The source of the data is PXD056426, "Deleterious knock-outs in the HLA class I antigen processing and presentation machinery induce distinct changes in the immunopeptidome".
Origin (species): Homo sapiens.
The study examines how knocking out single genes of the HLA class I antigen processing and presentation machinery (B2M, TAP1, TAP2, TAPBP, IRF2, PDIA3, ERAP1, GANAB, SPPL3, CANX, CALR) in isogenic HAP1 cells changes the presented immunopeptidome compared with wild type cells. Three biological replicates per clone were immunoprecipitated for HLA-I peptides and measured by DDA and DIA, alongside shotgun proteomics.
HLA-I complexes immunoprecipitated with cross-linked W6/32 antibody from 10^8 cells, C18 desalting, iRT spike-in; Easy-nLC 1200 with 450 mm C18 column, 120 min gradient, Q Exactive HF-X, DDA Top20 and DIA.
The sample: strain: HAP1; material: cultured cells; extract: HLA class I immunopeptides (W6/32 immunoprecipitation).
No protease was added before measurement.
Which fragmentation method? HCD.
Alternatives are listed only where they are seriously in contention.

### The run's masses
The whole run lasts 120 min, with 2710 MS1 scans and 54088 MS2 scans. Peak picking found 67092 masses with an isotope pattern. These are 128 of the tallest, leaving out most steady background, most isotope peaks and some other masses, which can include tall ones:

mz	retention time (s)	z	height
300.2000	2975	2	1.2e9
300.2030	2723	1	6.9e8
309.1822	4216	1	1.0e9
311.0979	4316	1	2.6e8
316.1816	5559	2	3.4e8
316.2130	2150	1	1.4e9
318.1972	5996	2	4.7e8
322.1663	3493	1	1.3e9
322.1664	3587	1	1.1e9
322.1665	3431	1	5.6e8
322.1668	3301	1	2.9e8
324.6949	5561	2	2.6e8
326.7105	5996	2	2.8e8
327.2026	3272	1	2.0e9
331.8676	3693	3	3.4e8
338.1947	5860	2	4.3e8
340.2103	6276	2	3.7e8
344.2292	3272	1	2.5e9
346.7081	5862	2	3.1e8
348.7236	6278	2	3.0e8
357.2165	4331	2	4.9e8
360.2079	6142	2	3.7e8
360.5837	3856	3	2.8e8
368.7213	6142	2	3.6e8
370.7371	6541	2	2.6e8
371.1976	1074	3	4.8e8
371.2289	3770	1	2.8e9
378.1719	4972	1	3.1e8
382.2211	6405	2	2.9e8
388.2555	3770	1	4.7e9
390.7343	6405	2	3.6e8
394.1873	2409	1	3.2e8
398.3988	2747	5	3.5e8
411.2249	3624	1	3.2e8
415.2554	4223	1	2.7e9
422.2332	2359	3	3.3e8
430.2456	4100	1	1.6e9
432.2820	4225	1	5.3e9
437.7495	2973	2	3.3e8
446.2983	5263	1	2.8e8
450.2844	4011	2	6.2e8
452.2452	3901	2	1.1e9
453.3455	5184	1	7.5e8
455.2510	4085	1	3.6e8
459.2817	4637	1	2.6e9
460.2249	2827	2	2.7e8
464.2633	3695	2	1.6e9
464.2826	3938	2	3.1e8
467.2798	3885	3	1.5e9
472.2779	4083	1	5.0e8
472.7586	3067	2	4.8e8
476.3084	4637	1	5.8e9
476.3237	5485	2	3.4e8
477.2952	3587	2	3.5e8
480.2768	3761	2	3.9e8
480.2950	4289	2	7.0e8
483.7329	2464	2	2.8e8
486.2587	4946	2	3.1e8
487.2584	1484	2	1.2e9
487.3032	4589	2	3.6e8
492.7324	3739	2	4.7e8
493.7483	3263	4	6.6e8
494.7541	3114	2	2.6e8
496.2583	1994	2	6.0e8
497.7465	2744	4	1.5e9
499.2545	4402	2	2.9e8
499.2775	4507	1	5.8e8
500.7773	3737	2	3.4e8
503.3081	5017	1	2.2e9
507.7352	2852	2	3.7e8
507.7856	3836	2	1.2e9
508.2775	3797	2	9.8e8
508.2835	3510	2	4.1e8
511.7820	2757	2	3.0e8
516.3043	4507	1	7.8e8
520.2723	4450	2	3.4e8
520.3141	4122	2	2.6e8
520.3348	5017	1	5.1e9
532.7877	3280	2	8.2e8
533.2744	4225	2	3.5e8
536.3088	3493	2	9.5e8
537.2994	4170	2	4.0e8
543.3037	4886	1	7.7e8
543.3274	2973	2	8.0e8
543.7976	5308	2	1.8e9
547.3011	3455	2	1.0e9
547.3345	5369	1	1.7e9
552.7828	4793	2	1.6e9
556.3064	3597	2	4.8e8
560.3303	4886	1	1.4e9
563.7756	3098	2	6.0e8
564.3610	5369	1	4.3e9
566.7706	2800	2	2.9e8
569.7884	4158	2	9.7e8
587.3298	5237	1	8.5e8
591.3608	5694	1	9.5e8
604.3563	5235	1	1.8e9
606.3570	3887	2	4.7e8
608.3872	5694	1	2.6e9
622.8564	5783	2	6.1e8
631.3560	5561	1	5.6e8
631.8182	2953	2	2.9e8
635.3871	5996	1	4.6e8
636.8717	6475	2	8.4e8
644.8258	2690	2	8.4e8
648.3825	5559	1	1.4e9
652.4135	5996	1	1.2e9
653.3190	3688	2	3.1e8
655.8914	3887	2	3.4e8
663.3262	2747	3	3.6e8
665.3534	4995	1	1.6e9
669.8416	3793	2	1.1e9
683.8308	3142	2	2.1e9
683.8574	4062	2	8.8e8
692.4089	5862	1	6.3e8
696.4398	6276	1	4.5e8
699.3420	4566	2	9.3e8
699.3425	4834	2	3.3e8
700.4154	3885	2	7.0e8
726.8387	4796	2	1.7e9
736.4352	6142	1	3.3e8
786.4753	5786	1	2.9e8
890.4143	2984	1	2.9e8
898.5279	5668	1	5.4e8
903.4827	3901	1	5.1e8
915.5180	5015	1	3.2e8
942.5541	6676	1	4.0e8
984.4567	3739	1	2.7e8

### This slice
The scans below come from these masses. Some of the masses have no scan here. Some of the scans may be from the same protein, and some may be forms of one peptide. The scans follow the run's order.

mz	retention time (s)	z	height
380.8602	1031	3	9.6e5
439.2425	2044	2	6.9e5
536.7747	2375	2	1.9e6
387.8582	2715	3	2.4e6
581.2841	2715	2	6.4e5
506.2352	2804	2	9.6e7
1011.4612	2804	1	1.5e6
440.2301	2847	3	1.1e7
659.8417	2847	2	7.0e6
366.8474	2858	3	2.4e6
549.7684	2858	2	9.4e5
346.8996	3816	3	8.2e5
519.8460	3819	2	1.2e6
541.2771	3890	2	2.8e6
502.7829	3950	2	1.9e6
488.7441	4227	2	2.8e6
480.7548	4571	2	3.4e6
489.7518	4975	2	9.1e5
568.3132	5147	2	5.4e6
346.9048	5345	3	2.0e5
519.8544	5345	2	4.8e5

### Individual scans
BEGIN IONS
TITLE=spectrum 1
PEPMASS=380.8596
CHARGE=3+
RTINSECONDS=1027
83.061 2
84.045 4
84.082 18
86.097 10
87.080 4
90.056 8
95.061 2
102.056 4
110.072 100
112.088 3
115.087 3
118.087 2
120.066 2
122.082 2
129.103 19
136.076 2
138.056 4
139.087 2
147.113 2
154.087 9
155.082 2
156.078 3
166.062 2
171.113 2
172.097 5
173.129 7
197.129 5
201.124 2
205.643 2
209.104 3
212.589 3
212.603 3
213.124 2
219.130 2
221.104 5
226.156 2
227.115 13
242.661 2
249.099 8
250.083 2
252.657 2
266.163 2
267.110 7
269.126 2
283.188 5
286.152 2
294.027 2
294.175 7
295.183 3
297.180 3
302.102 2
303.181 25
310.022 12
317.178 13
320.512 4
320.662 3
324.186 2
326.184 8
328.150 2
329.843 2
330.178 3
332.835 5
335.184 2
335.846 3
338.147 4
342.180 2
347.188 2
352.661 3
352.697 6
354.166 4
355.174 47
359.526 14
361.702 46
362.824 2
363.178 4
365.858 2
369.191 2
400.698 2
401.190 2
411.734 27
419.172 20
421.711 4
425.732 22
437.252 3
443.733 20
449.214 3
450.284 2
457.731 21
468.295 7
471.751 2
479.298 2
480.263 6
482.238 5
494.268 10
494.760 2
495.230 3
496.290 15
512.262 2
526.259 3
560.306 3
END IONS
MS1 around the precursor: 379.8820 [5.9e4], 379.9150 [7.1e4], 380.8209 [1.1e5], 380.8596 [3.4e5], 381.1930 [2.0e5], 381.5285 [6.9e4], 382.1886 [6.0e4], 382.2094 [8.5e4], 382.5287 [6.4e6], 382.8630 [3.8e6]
Peak assignments:
| m/z | ion |
|---|---|
| 90.056 | y1 |
| 227.115 | y2 |
| 437.252 | y4 |
| 219.130 | y4²⁺ |
| 297.180 | y5²⁺ |
| 361.702 | y6²⁺ |
| 419.172 | b3 |
| 352.661 | b5²⁺ |
| 401.190 | b6²⁺ |
| 457.731 | b7²⁺ |
| 526.259 | b8²⁺ |
| 209.104 | y2-H2O |
| 352.697 | y6-H2O²⁺ |
| 355.174 | b3-CH4SO |
| 449.214 | b7-NH3²⁺ |
| 359.526 | p-CH4SO³⁺ |
| 496.290 | internal ERPI |
| 84.045 | immonium E-H2O |
| 86.097 | immonium L/I |
| 102.056 | immonium E |
| 110.072 | immonium H |
| 112.088 | immonium R-NH3 |
Candidate: RM(+15.99)DERPIHA
Probability: 99%

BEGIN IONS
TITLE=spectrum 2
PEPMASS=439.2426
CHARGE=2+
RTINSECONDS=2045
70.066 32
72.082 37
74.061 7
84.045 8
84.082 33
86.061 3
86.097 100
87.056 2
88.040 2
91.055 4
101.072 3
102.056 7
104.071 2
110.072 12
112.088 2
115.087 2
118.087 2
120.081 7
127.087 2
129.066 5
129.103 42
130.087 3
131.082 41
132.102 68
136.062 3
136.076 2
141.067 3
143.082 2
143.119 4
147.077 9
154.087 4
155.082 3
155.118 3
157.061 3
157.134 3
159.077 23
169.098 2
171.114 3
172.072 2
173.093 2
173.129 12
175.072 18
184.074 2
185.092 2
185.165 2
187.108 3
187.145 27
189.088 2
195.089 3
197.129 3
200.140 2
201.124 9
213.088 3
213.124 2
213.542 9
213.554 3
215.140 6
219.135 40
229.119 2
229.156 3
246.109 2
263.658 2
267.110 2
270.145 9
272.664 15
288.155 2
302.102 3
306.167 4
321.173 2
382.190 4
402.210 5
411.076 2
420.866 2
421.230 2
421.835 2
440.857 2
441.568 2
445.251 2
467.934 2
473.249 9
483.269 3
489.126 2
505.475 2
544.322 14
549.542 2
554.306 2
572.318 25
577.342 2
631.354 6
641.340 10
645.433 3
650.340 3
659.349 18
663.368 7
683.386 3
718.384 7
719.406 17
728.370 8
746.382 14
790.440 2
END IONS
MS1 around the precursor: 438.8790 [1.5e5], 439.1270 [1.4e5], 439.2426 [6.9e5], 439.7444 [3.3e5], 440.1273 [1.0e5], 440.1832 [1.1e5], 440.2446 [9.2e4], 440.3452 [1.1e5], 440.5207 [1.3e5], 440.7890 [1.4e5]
Peak assignments:
| m/z | ion |
|---|---|
| 132.102 | y1 |
| 219.135 | y2 |
| 306.167 | y3 |
| 719.406 | y7 |
| 790.440 | y8 |
| 159.077 | b2 |
| 246.109 | b3 |
| 402.210 | b4 |
| 473.249 | b5 |
| 572.318 | b6 |
| 659.349 | b7 |
| 746.382 | b8 |
| 201.124 | y2-H2O |
| 288.155 | y3-H2O |
| 141.067 | b2-H2O |
| 554.306 | b6-H2O |
| 641.340 | b7-H2O |
| 321.173 | b7-H2O²⁺ |
| 728.370 | b8-H2O |
| 131.082 | a2 |
| 445.251 | a5 |
| 544.322 | a6 |
| 631.354 | a7 |
| 718.384 | a8 |
| 143.119 | internal AV-CO |
| 147.077 | internal SS-CO |
| 157.061 | internal SS-H2O |
| 169.098 | internal VS-H2O |
| 171.114 | internal AV |
| 175.072 | internal SS |
| 187.108 | internal VS |
| 72.082 | immonium V |
| 86.097 | immonium L/I |
| 112.088 | immonium R-NH3 |
Candidate: SASRAVSSL
Probability: 99%

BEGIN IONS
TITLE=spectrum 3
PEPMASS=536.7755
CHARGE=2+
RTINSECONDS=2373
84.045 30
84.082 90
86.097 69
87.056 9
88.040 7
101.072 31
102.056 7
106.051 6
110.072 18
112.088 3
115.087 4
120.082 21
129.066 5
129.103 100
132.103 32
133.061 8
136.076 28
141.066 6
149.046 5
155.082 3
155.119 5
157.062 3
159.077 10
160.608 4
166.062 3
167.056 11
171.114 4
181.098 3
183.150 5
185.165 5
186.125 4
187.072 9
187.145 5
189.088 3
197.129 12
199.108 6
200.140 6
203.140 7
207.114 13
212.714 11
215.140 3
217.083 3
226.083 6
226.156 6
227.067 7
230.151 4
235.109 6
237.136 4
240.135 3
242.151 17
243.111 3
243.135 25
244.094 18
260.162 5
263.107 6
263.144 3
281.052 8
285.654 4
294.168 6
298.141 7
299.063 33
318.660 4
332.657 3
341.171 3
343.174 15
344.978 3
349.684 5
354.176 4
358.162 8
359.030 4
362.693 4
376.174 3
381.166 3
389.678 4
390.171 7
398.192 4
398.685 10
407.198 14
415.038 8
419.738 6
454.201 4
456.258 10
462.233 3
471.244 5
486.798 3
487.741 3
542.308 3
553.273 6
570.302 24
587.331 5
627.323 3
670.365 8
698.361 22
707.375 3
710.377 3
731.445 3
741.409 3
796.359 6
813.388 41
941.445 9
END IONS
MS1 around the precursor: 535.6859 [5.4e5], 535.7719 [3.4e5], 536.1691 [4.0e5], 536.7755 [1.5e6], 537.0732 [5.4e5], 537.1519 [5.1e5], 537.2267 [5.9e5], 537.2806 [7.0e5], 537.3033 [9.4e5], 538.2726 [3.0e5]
Peak assignments:
| m/z | ion |
|---|---|
| 132.103 | y1 |
| 260.162 | y2 |
| 187.072 | b2 |
| 343.174 | b3 |
| 456.258 | b4 |
| 570.302 | b5 |
| 285.654 | b5²⁺ |
| 698.361 | b6 |
| 349.684 | b6²⁺ |
| 813.388 | b7 |
| 407.198 | b7²⁺ |
| 941.445 | b8 |
| 242.151 | y2-H2O |
| 243.135 | y2-NH3 |
| 358.162 | y3-NH3 |
| 553.273 | b5-NH3 |
| 341.171 | b6-NH3²⁺ |
| 796.359 | b7-NH3 |
| 398.192 | b7-H2O²⁺ |
| 398.685 | b7-NH3²⁺ |
| 159.077 | a2 |
| 542.308 | a5 |
| 670.365 | a6 |
| 84.045 | immonium E-H2O |
| 86.097 | immonium L/I |
| 87.056 | immonium N |
| 88.040 | immonium D |
| 101.072 | immonium Q |
| 102.056 | immonium E |
| 112.088 | immonium R-NH3 |
Candidate: GERLNQDQL
Probability: 99%

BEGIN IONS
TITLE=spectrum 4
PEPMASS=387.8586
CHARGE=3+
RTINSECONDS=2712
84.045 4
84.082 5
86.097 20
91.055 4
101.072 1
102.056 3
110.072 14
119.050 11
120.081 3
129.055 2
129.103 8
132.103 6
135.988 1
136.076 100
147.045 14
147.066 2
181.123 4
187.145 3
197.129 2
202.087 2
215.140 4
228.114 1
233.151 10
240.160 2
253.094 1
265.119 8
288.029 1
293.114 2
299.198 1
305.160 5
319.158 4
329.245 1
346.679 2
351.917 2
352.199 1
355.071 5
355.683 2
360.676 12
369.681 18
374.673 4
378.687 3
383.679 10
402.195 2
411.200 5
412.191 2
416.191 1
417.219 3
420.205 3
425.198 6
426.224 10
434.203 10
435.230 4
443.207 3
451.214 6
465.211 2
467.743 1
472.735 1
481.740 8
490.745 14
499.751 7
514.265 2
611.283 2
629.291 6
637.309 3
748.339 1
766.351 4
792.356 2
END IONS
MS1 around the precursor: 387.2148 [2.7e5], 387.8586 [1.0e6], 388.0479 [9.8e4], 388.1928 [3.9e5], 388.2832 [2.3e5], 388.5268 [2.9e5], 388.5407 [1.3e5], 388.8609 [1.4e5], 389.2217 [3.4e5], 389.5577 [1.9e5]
Peak assignments:
| m/z | ion |
|---|---|
| 132.103 | y1 |
| 233.151 | y2 |
| 378.687 | y6²⁺ |
| 435.230 | y7²⁺ |
| 499.751 | y8²⁺ |
| 293.114 | b2 |
| 792.356 | b6 |
| 465.211 | b7²⁺ |
| 215.140 | y2-H2O |
| 352.199 | y3-H2O |
| 369.681 | y6-H2O²⁺ |
| 426.224 | y7-H2O²⁺ |
| 490.745 | y8-H2O²⁺ |
| 265.119 | a2 |
| 253.094 | internal DH |
| 514.265 | internal EIRD |
| 84.045 | immonium E-H2O |
| 86.097 | immonium L/I |
| 102.056 | immonium E |
| 110.072 | immonium H |
| 136.076 | immonium Y |
Candidate: YEIRDDHTL
Probability: 99%

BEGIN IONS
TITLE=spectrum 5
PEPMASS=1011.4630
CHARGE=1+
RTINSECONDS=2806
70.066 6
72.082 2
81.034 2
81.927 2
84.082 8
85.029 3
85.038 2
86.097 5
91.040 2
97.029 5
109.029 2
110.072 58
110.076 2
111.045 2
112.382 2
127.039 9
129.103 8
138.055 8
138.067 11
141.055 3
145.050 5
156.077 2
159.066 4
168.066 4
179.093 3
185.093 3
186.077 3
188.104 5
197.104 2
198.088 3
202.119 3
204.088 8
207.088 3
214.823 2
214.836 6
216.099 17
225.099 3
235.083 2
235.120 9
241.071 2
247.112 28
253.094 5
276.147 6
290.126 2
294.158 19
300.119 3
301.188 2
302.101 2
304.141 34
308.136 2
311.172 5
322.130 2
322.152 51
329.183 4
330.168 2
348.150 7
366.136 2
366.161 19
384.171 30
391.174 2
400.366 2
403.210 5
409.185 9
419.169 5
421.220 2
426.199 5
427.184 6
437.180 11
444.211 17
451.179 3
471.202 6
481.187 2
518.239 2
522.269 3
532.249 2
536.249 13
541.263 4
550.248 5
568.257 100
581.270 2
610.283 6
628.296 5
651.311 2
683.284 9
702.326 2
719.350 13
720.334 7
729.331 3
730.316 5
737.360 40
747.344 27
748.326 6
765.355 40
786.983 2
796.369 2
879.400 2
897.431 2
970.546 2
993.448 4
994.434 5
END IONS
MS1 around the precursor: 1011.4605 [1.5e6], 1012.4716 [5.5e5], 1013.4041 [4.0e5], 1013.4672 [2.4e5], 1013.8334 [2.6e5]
Peak assignments:
| m/z | ion |
|---|---|
| 247.112 | y2 |
| 384.171 | y3 |
| 471.202 | y4 |
| 568.257 | y5 |
| 683.284 | y6 |
| 796.369 | y7 |
| 216.099 | b2 |
| 329.183 | b3 |
| 444.211 | b4 |
| 541.263 | b5 |
| 628.296 | b6 |
| 765.355 | b7 |
| 366.161 | y3-H2O |
| 550.248 | y5-H2O |
| 879.400 | y8-H2O |
| 426.199 | b4-H2O |
| 427.184 | b4-NH3 |
| 610.283 | b6-H2O |
| 747.344 | b7-H2O |
| 748.326 | b7-NH3 |
| 188.104 | a2 |
| 301.188 | a3 |
| 737.360 | a7 |
| 993.448 | p-H2O |
| 994.434 | p-NH3 |
| 185.093 | internal PS |
| 197.104 | internal SH-CO |
| 207.088 | internal SH-H2O |
| 225.099 | internal SH |
| 235.120 | internal HP |
| 300.119 | internal DPS |
| 304.141 | internal PSH-H2O |
| 322.152 | internal PSH |
| 330.168 | internal TID |
| 437.180 | internal DPSH |
| 70.066 | immonium P |
| 86.097 | immonium L/I |
| 110.072 | immonium H |
Candidate: NTIDPSHPM
Probability: 99%

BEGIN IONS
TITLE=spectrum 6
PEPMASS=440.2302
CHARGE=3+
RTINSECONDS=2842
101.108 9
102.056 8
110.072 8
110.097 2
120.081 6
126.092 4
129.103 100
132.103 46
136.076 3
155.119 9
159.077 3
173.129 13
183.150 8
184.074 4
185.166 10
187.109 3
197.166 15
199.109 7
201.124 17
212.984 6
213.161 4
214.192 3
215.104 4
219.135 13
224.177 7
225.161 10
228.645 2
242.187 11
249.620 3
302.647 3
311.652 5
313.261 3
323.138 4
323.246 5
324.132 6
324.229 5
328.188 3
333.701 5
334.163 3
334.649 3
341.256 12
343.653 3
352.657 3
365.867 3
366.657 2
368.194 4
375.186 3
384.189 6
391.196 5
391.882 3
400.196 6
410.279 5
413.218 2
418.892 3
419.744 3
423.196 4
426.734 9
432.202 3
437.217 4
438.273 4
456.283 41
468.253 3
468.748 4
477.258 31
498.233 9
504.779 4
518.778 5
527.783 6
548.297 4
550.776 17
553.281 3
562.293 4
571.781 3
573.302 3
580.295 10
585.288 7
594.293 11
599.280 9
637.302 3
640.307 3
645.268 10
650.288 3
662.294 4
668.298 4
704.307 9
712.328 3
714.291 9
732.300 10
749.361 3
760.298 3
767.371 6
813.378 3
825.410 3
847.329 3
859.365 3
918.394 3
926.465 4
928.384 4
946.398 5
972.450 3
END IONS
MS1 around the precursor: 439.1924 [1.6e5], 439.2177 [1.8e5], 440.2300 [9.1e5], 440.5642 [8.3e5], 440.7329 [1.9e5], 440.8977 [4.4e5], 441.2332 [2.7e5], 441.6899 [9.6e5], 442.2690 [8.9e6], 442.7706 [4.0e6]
Peak assignments:
| m/z | ion |
|---|---|
| 132.103 | y1 |
| 219.135 | y2 |
| 637.302 | y5 |
| 432.202 | y7²⁺ |
| 242.187 | b2 |
| 341.256 | b3 |
| 456.283 | b4 |
| 228.645 | b4²⁺ |
| 419.744 | b7²⁺ |
| 477.258 | b8²⁺ |
| 550.776 | b9²⁺ |
| 594.293 | b10²⁺ |
| 201.124 | y2-H2O |
| 573.302 | y5-CH4SO |
| 423.196 | y7-H2O²⁺ |
| 224.177 | b2-H2O |
| 225.161 | b2-NH3 |
| 323.246 | b3-H2O |
| 324.229 | b3-NH3 |
| 438.273 | b4-H2O |
| 468.253 | b8-H2O²⁺ |
| 468.748 | b8-NH3²⁺ |
| 585.288 | b10-H2O²⁺ |
| 101.108 | a1 |
| 214.192 | a2 |
| 313.261 | a3 |
| 328.188 | internal LVD |
| 498.233 | internal DPER |
| 645.268 | internal PERDM(+15.99) |
| 732.300 | internal PERDM(+15.99)S |
| 102.056 | immonium E |
Candidate: KLVDPERDM(+15.99)SL
Probability: 99%

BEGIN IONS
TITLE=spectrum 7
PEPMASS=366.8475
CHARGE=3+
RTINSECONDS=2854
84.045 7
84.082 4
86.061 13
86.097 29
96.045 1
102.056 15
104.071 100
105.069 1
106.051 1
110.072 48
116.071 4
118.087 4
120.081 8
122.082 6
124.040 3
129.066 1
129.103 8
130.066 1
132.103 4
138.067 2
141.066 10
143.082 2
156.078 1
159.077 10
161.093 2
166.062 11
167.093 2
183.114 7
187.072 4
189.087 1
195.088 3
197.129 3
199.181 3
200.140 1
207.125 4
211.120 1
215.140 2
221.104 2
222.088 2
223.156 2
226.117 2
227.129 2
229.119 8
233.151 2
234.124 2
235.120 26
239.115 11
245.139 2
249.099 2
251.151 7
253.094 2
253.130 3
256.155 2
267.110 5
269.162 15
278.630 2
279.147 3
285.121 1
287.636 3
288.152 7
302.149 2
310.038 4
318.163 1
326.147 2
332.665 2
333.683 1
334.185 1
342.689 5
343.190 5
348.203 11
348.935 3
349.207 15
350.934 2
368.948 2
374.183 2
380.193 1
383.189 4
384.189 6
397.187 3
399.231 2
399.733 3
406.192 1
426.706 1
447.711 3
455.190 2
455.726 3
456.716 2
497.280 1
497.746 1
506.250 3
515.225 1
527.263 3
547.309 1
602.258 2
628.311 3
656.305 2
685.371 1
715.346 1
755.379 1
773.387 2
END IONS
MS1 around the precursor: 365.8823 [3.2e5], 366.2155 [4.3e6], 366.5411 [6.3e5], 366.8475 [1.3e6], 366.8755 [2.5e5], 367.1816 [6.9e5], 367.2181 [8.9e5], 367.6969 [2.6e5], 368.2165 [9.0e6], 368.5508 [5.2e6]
Peak assignments:
| m/z | ion |
|---|---|
| 118.087 | y1 |
| 384.189 | y3 |
| 773.387 | y6 |
| 455.726 | y7²⁺ |
| 506.250 | y8²⁺ |
| 189.087 | b2 |
| 326.147 | b3 |
| 455.190 | b4 |
| 602.258 | b5 |
| 715.346 | b6 |
| 426.706 | b7²⁺ |
| 229.119 | y2-H2O |
| 755.379 | y6-H2O |
| 161.093 | a2 |
| 380.193 | internal LHE |
| 515.225 | internal THEF |
| 527.263 | internal HEFL |
| 84.045 | immonium E-H2O |
| 86.097 | immonium L/I |
| 102.056 | immonium E |
| 110.072 | immonium H |
| 120.081 | immonium F |
Candidate: STHEFLHEV
Probability: 99%

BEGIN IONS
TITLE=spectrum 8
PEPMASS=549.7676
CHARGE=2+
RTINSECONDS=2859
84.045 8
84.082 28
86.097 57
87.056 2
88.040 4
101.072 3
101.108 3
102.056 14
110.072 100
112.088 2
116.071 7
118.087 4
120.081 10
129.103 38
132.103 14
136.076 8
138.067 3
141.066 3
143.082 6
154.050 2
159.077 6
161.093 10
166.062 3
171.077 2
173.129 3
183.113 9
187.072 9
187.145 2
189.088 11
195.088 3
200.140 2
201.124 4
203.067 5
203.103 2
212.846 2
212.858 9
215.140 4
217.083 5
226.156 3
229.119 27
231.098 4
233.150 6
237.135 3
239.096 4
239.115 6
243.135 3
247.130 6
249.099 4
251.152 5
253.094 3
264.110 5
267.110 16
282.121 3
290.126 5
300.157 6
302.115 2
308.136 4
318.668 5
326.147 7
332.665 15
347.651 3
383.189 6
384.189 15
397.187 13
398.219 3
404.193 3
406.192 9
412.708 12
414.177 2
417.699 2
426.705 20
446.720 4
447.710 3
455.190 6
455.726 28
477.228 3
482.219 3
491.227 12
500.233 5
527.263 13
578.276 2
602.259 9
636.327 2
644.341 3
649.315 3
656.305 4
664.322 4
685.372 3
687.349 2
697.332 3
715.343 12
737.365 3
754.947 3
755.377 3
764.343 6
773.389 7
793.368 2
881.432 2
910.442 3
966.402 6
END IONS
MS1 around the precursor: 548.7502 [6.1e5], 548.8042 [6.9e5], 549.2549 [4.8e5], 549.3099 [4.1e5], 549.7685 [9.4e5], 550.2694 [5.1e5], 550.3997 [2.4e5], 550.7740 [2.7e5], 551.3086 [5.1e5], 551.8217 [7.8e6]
Same neutral mass as scan 7, in a different charge state and at about the same time. The peaks in common include that scan's b4, b5, b6, b7²⁺, y1, y3, y6 and y7²⁺.
Peak assignments:
| m/z | ion |
|---|---|
| 118.087 | y1 |
| 247.130 | y2 |
| 384.189 | y3 |
| 644.341 | y5 |
| 773.389 | y6 |
| 910.442 | y7 |
| 455.726 | y7²⁺ |
| 189.088 | b2 |
| 326.147 | b3 |
| 455.190 | b4 |
| 602.259 | b5 |
| 715.343 | b6 |
| 426.705 | b7²⁺ |
| 491.227 | b8²⁺ |
| 229.119 | y2-H2O |
| 755.377 | y6-H2O |
| 446.720 | y7-H2O²⁺ |
| 171.077 | b2-H2O |
| 308.136 | b3-H2O |
| 697.332 | b6-H2O |
| 417.699 | b7-H2O²⁺ |
| 482.219 | b8-H2O²⁺ |
| 161.093 | a2 |
| 687.349 | a6 |
| 239.115 | internal TH |
| 249.099 | internal HE-H2O |
| 251.152 | internal LH |
| 267.110 | internal HE |
| 398.219 | internal FLH |
| 414.177 | internal HEF |
| 527.263 | internal HEFL |
| 84.045 | immonium E-H2O |
| 86.097 | immonium L/I |
| 102.056 | immonium E |
| 110.072 | immonium H |
| 120.081 | immonium F |
Candidate: STHEFLHEV
Probability: 99%

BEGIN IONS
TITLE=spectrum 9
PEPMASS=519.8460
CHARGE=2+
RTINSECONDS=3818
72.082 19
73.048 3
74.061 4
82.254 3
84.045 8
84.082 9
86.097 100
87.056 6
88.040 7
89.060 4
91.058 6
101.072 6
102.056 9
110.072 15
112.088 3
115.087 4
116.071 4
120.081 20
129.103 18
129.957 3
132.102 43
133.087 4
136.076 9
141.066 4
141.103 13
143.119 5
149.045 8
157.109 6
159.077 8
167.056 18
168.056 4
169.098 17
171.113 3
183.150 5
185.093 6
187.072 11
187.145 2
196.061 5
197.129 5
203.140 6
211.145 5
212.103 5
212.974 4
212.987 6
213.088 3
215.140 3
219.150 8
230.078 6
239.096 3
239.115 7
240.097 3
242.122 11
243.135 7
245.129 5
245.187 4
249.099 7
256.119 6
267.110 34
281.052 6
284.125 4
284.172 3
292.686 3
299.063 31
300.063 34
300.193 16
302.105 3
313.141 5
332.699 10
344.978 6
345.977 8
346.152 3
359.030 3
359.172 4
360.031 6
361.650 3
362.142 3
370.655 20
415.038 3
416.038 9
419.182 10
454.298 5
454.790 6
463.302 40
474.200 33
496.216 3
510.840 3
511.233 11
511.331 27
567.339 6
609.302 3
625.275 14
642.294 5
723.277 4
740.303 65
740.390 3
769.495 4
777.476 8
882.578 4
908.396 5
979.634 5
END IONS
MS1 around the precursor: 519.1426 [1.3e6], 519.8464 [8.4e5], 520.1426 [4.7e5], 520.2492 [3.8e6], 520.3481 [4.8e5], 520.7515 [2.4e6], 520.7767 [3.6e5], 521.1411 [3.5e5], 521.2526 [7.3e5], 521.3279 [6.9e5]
Peak assignments:
| m/z | ion |
|---|---|
| 132.102 | y1 |
| 245.187 | y2 |
| 769.495 | y7 |
| 882.578 | y8 |
| 292.686 | b5²⁺ |
| 454.298 | b8²⁺ |
| 567.339 | b5-NH3 |
| 284.172 | b5-NH3²⁺ |
| 332.699 | b6-NH3²⁺ |
| 777.476 | b7-NH3 |
| 510.840 | p-H2O²⁺ |
| 511.331 | p-NH3²⁺ |
| 86.097 | immonium L/I |
| 112.088 | immonium R-NH3 |
Candidate: RLASRPLLL
Probability: 95%
Probably co-isolated: HEPFNDPAL [z=2] - y2 203.140, b2 267.110, y3 300.193, b4 511.233, b5 625.275, b6 740.303, b8 908.396

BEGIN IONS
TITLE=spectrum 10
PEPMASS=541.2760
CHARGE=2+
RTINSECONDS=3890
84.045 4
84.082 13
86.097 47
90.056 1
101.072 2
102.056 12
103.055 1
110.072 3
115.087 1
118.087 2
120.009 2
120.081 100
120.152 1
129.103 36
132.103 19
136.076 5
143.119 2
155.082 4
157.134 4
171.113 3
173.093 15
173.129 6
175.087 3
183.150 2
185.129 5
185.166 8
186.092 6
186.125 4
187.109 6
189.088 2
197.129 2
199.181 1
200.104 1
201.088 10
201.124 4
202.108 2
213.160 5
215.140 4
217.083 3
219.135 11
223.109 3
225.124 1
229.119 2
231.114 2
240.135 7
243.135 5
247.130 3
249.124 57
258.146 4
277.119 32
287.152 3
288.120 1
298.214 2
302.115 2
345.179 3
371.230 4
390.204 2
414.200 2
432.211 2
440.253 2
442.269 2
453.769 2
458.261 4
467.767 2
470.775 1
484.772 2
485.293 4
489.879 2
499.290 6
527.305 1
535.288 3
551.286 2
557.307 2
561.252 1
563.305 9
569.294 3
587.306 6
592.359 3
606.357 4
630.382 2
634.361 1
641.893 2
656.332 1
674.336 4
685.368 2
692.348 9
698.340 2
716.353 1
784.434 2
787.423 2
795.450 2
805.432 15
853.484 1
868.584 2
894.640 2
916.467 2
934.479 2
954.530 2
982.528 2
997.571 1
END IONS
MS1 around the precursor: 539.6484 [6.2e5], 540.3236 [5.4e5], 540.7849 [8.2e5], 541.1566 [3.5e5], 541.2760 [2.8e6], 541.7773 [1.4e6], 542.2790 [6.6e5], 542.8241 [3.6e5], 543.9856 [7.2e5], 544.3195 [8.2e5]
Peak assignments:
| m/z | ion |
|---|---|
| 132.103 | y1 |
| 219.135 | y2 |
| 563.305 | y5 |
| 692.348 | y6 |
| 805.432 | y7 |
| 934.479 | y8 |
| 277.119 | b2 |
| 390.204 | b3 |
| 432.211 | b7²⁺ |
| 201.124 | y2-H2O |
| 674.336 | y6-H2O |
| 787.423 | y7-H2O |
| 916.467 | y8-H2O |
| 249.124 | a2 |
| 189.088 | internal SE-CO |
| 215.140 | internal EL-CO |
| 217.083 | internal SE |
| 225.124 | internal EL-H2O |
| 240.135 | internal EK-H2O |
| 243.135 | internal EL |
| 258.146 | internal EK |
| 345.179 | internal EKS |
| 371.230 | internal LEK |
| 458.261 | internal LEKS |
| 84.045 | immonium E-H2O |
| 84.082 | immonium K-NH3 |
| 86.097 | immonium L/I |
| 102.056 | immonium E |
| 120.081 | immonium F |
Candidate: FELEKSESL
Probability: 99%

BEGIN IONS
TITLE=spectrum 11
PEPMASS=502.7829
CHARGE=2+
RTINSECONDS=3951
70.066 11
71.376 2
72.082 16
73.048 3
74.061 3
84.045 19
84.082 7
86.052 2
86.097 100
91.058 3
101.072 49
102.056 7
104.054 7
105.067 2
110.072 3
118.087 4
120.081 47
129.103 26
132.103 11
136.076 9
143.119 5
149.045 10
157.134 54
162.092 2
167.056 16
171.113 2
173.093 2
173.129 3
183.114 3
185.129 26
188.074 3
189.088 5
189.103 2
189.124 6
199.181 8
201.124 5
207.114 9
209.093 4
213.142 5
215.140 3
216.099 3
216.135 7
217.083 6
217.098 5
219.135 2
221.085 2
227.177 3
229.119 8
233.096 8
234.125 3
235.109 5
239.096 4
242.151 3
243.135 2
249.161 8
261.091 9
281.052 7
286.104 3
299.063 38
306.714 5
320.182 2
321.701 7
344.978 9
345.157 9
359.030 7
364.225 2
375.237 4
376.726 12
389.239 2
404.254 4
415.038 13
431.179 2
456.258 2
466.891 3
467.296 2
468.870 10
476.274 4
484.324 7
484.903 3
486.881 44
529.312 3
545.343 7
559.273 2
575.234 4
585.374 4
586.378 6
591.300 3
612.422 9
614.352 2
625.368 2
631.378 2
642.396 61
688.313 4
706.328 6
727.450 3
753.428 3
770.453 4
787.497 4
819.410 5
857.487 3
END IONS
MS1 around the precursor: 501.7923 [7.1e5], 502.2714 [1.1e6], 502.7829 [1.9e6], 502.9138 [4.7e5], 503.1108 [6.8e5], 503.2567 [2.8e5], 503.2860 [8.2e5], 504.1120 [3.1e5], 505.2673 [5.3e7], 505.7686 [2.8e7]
Peak assignments:
| m/z | ion |
|---|---|
| 132.103 | y1 |
| 219.135 | y2 |
| 375.237 | y3 |
| 545.343 | y5 |
| 642.396 | y6 |
| 321.701 | y6²⁺ |
| 770.453 | y7 |
| 857.487 | y8 |
| 235.109 | b2 |
| 201.124 | y2-H2O |
| 625.368 | y6-NH3 |
| 753.428 | y7-NH3 |
| 376.726 | y7-H2O²⁺ |
| 217.098 | b2-H2O |
| 345.157 | b3-H2O |
| 207.114 | a2 |
| 70.066 | immonium P |
| 84.045 | immonium Q-NH3 |
| 86.097 | immonium L/I |
| 101.072 | immonium Q |
| 120.081 | immonium F |
Candidate: FSQPGLRSL
Probability: 99%

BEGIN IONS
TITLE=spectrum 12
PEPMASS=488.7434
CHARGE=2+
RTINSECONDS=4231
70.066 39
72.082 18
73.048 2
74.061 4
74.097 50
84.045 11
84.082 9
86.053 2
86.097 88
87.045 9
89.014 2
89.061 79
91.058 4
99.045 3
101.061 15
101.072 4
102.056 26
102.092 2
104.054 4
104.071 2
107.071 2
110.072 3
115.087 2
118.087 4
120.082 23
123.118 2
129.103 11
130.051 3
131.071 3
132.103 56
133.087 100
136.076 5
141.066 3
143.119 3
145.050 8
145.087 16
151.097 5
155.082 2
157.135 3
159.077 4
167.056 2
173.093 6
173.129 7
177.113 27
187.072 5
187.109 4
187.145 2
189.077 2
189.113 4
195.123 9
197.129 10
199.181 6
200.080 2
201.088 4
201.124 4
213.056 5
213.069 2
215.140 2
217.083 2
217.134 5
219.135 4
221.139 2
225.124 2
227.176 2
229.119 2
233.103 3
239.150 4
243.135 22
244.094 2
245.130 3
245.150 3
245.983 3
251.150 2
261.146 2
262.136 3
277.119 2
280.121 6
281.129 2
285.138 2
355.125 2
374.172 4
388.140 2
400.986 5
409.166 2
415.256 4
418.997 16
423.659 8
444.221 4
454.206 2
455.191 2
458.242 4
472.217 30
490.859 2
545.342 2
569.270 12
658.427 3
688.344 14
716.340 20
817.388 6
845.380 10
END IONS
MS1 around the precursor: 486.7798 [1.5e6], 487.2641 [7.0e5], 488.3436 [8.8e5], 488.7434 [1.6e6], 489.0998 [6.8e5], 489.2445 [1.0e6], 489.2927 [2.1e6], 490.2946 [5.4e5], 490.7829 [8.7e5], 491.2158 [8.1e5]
Peak assignments:
| m/z | ion |
|---|---|
| 132.103 | y1 |
| 261.146 | y2 |
| 472.217 | b4 |
| 569.270 | b5 |
| 285.138 | b5²⁺ |
| 716.340 | b6 |
| 845.380 | b7 |
| 243.135 | y2-H2O |
| 454.206 | b4-H2O |
| 455.191 | b4-NH3 |
| 444.221 | a4 |
| 688.344 | a6 |
| 817.388 | a7 |
| 374.172 | internal EPF |
| 70.066 | immonium P |
| 84.045 | immonium E-H2O |
| 86.097 | immonium L/I |
| 102.056 | immonium E |
| 120.082 | immonium F |
Candidate: REGEPFEL
Probability: 90%

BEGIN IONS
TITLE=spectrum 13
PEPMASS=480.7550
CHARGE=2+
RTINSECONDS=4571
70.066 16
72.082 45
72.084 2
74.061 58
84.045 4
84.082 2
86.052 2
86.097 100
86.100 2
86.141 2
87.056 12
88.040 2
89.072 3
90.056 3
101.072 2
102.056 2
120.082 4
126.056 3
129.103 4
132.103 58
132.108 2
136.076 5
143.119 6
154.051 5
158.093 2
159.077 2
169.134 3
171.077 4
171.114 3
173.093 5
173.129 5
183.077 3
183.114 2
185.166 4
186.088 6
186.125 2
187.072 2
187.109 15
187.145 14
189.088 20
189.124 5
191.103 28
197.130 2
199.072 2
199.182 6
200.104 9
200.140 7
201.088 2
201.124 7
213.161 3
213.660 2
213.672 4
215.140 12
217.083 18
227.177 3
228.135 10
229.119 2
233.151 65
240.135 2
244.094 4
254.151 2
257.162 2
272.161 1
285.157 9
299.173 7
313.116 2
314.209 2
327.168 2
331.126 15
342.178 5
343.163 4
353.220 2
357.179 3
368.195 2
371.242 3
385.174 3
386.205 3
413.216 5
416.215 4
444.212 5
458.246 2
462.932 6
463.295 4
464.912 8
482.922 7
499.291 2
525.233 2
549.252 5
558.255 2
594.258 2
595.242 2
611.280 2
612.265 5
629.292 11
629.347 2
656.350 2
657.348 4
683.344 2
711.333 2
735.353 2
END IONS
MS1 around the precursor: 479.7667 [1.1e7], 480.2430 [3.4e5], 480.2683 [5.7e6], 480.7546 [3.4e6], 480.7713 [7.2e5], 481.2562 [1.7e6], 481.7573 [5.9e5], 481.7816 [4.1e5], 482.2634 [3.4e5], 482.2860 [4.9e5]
Peak assignments:
| m/z | ion |
|---|---|
| 132.103 | y1 |
| 233.151 | y2 |
| 217.083 | b2 |
| 331.126 | b3 |
| 444.212 | b4 |
| 558.255 | b5 |
| 629.292 | b6 |
| 215.140 | y2-H2O |
| 314.209 | y3-H2O |
| 499.291 | y5-H2O |
| 199.072 | b2-H2O |
| 313.116 | b3-H2O |
| 611.280 | b6-H2O |
| 612.265 | b6-NH3 |
| 711.333 | b7-NH3 |
| 189.088 | a2 |
| 416.215 | a4 |
| 143.119 | internal AV-CO |
| 158.093 | internal NA-CO |
| 171.114 | internal AV |
| 173.129 | internal VT-CO |
| 183.114 | internal VT-H2O |
| 186.088 | internal NA |
| 200.140 | internal NI-CO |
| 201.124 | internal VT |
| 228.135 | internal NI |
| 244.094 | internal EN |
| 254.151 | internal AVT-H2O |
| 272.161 | internal AVT |
| 285.157 | internal NAV |
| 299.173 | internal INA |
| 342.178 | internal NIN |
| 357.179 | internal ENI |
| 386.205 | internal NAVT |
| 413.216 | internal NINA |
| 72.082 | immonium V |
| 74.061 | immonium T |
| 84.045 | immonium E-H2O |
| 86.097 | immonium L/I |
| 87.056 | immonium N |
| 102.056 | immonium E |
Candidate: SENINAVTL
Probability: 99%

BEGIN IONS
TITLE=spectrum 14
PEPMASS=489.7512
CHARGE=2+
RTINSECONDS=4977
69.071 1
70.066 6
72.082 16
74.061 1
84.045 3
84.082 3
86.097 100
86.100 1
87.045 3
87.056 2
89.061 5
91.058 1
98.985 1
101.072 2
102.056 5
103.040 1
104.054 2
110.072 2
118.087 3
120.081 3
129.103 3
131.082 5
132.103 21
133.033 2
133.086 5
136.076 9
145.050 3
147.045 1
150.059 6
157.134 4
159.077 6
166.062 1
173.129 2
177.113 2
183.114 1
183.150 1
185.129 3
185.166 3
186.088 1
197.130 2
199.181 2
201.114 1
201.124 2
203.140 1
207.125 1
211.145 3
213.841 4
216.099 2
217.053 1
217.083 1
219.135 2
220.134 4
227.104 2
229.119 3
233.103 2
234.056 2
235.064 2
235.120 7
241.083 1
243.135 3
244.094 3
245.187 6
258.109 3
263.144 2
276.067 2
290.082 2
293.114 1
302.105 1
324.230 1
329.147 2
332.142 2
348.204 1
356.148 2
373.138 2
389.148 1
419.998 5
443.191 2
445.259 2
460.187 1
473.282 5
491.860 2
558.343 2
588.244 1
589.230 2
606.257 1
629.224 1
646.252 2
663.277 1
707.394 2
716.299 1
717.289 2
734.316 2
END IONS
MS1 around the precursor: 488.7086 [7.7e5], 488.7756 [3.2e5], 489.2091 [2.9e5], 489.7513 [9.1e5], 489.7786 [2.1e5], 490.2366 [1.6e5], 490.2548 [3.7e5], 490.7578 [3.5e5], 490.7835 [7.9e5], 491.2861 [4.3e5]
Peak assignments:
| m/z | ion |
|---|---|
| 132.103 | y1 |
| 245.187 | y2 |
| 258.109 | b2 |
| 329.147 | b3 |
| 443.191 | b4 |
| 606.257 | b5 |
| 663.277 | b6 |
| 734.316 | b7 |
| 241.083 | b2-NH3 |
| 588.244 | b5-H2O |
| 589.230 | b5-NH3 |
| 646.252 | b6-NH3 |
| 716.299 | b7-H2O |
| 717.289 | b7-NH3 |
| 101.072 | a1 |
| 157.134 | internal AL-CO |
| 185.129 | internal AL |
| 186.088 | internal AN |
| 84.045 | immonium E-H2O |
| 86.097 | immonium L/I |
| 87.056 | immonium N |
| 102.056 | immonium E |
| 136.076 | immonium Y |
Candidate: QEANYGALL
Probability: 99%

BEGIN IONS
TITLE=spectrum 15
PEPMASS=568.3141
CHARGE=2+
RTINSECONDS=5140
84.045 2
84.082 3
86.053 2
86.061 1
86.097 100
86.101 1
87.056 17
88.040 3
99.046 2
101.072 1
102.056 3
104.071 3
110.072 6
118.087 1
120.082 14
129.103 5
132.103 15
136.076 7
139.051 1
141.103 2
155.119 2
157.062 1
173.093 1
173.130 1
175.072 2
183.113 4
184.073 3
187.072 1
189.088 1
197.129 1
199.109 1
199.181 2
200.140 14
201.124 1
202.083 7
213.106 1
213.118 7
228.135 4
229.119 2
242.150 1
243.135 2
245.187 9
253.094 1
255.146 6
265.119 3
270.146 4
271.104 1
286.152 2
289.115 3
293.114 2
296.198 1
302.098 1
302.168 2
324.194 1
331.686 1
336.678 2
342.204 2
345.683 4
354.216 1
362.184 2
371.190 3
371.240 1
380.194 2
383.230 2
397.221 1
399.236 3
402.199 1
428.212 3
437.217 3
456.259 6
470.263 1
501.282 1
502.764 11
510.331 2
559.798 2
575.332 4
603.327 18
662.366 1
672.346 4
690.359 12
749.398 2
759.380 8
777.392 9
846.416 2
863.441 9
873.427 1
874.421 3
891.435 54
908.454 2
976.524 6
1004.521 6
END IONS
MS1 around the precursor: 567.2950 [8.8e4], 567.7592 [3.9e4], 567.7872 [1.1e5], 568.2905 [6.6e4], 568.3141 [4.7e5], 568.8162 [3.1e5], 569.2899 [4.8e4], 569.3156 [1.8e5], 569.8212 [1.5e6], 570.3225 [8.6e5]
Peak assignments:
| m/z | ion |
|---|---|
| 132.103 | y1 |
| 245.187 | y2 |
| 286.152 | b2 |
| 399.236 | b3 |
| 456.259 | b4 |
| 603.327 | b5 |
| 302.168 | b5²⁺ |
| 690.359 | b6 |
| 345.683 | b6²⁺ |
| 777.392 | b7 |
| 891.435 | b8 |
| 1004.521 | b9 |
| 502.764 | b9²⁺ |
| 342.204 | y3-NH3 |
| 672.346 | b6-H2O |
| 336.678 | b6-H2O²⁺ |
| 759.380 | b7-H2O |
| 380.194 | b7-H2O²⁺ |
| 873.427 | b8-H2O |
| 437.217 | b8-H2O²⁺ |
| 371.240 | a3 |
| 575.332 | a5 |
| 662.366 | a6 |
| 749.398 | a7 |
| 863.441 | a8 |
| 976.524 | a9 |
| 559.798 | p-NH3²⁺ |
| 157.062 | internal SS-H2O |
| 175.072 | internal SS |
| 184.073 | internal SN-H2O |
| 200.140 | internal NL-CO |
| 202.083 | internal SN |
| 228.135 | internal NL |
| 243.135 | internal EL |
| 271.104 | internal SSN-H2O |
| 289.115 | internal SSN |
| 402.199 | internal SSNL |
| 84.045 | immonium E-H2O |
| 86.097 | immonium L/I |
| 87.056 | immonium N |
| 102.056 | immonium E |
| 120.082 | immonium F |
Candidate: RELGFSSNLL
Probability: 99%

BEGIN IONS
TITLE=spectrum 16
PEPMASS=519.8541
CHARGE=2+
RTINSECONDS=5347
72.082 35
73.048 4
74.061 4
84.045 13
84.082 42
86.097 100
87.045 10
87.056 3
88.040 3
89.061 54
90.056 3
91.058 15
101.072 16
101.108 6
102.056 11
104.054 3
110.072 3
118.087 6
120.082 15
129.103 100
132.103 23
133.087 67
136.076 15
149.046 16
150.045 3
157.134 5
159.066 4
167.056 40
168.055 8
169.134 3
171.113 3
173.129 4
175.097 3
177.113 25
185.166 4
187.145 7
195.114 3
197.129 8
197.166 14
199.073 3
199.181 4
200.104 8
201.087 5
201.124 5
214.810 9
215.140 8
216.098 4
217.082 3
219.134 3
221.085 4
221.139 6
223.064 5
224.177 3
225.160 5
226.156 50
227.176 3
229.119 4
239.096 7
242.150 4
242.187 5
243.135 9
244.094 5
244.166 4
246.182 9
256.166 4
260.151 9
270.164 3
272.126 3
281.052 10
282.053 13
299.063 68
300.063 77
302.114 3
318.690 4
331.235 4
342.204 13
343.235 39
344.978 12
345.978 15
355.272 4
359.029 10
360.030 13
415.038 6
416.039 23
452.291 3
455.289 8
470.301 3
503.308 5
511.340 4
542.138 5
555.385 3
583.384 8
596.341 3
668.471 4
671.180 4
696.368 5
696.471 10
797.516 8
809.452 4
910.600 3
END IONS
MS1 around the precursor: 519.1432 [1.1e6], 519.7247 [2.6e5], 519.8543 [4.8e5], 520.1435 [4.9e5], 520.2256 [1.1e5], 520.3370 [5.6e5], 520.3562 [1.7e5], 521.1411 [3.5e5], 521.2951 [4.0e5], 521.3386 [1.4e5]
Peak assignments:
| m/z | ion |
|---|---|
| 118.087 | y1 |
| 246.182 | y2 |
| 343.235 | y3 |
| 797.516 | y7 |
| 910.600 | y8 |
| 242.187 | b2 |
| 355.272 | b3 |
| 470.301 | b4 |
| 583.384 | b5 |
| 696.471 | b6 |
| 224.177 | b2-H2O |
| 225.160 | b2-NH3 |
| 452.291 | b4-H2O |
| 101.108 | a1 |
| 555.385 | a5 |
| 668.471 | a6 |
| 511.340 | p-NH3²⁺ |
| 72.082 | immonium V |
| 84.082 | immonium K-NH3 |
| 86.097 | immonium L/I |
| 88.040 | immonium D |
Candidate: KIIDLLPKV
Probability: 99%

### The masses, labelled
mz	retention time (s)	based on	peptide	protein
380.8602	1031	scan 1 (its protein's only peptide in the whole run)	RM(+15.99)DERPIHA	CDH2 (rests on one peptide)
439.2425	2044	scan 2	SASRAVSSL	DCLK1
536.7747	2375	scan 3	GERLNQDQL	CAPRIN1
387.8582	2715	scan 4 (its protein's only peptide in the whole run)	YEIRDDHTL	ROBO1 (rests on one peptide)
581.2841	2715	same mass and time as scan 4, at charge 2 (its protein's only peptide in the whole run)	YEIRDDHTL	ROBO1 (rests on one peptide)
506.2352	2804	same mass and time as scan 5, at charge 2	NTIDPSHPM	AARS1
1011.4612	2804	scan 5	NTIDPSHPM	AARS1
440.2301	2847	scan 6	KLVDPERDM(+15.99)SL	CAPRIN1
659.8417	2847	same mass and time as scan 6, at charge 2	KLVDPERDM(+15.99)SL	CAPRIN1
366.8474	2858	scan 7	STHEFLHEV	VPS16
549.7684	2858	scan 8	STHEFLHEV	VPS16
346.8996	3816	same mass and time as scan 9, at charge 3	RLASRPLLL	PTGFRN
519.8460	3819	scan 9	RLASRPLLL	PTGFRN
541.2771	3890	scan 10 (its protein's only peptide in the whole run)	FELEKSESL	SESN2 (rests on one peptide)
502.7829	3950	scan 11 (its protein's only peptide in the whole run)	FSQPGLRSL	TBC1D1 (rests on one peptide)
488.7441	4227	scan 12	REGEPFEL	PTGFRN
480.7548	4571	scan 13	SENINAVTL	GOLGA4
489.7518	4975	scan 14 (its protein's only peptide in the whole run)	QEANYGALL	RAMP1 (rests on one peptide)
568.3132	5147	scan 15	RELGFSSNLL	SELENOF
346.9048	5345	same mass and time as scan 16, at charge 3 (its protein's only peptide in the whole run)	KIIDLLPKV	CHUK (rests on one peptide)
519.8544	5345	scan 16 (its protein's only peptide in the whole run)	KIIDLLPKV	CHUK (rests on one peptide)

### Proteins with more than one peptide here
- Scans 3 and 6: 2 peptides of Caprin-1 (CAPRIN1, Q14444). These scans cover residues 85-93 and 191-201 of its 709 residues.
- Scans 9 and 12: 2 peptides of Prostaglandin F2 receptor negative regulator (PTGFRN, Q9P2B2). These scans cover residues 3-11 and 160-167 of its 879 residues.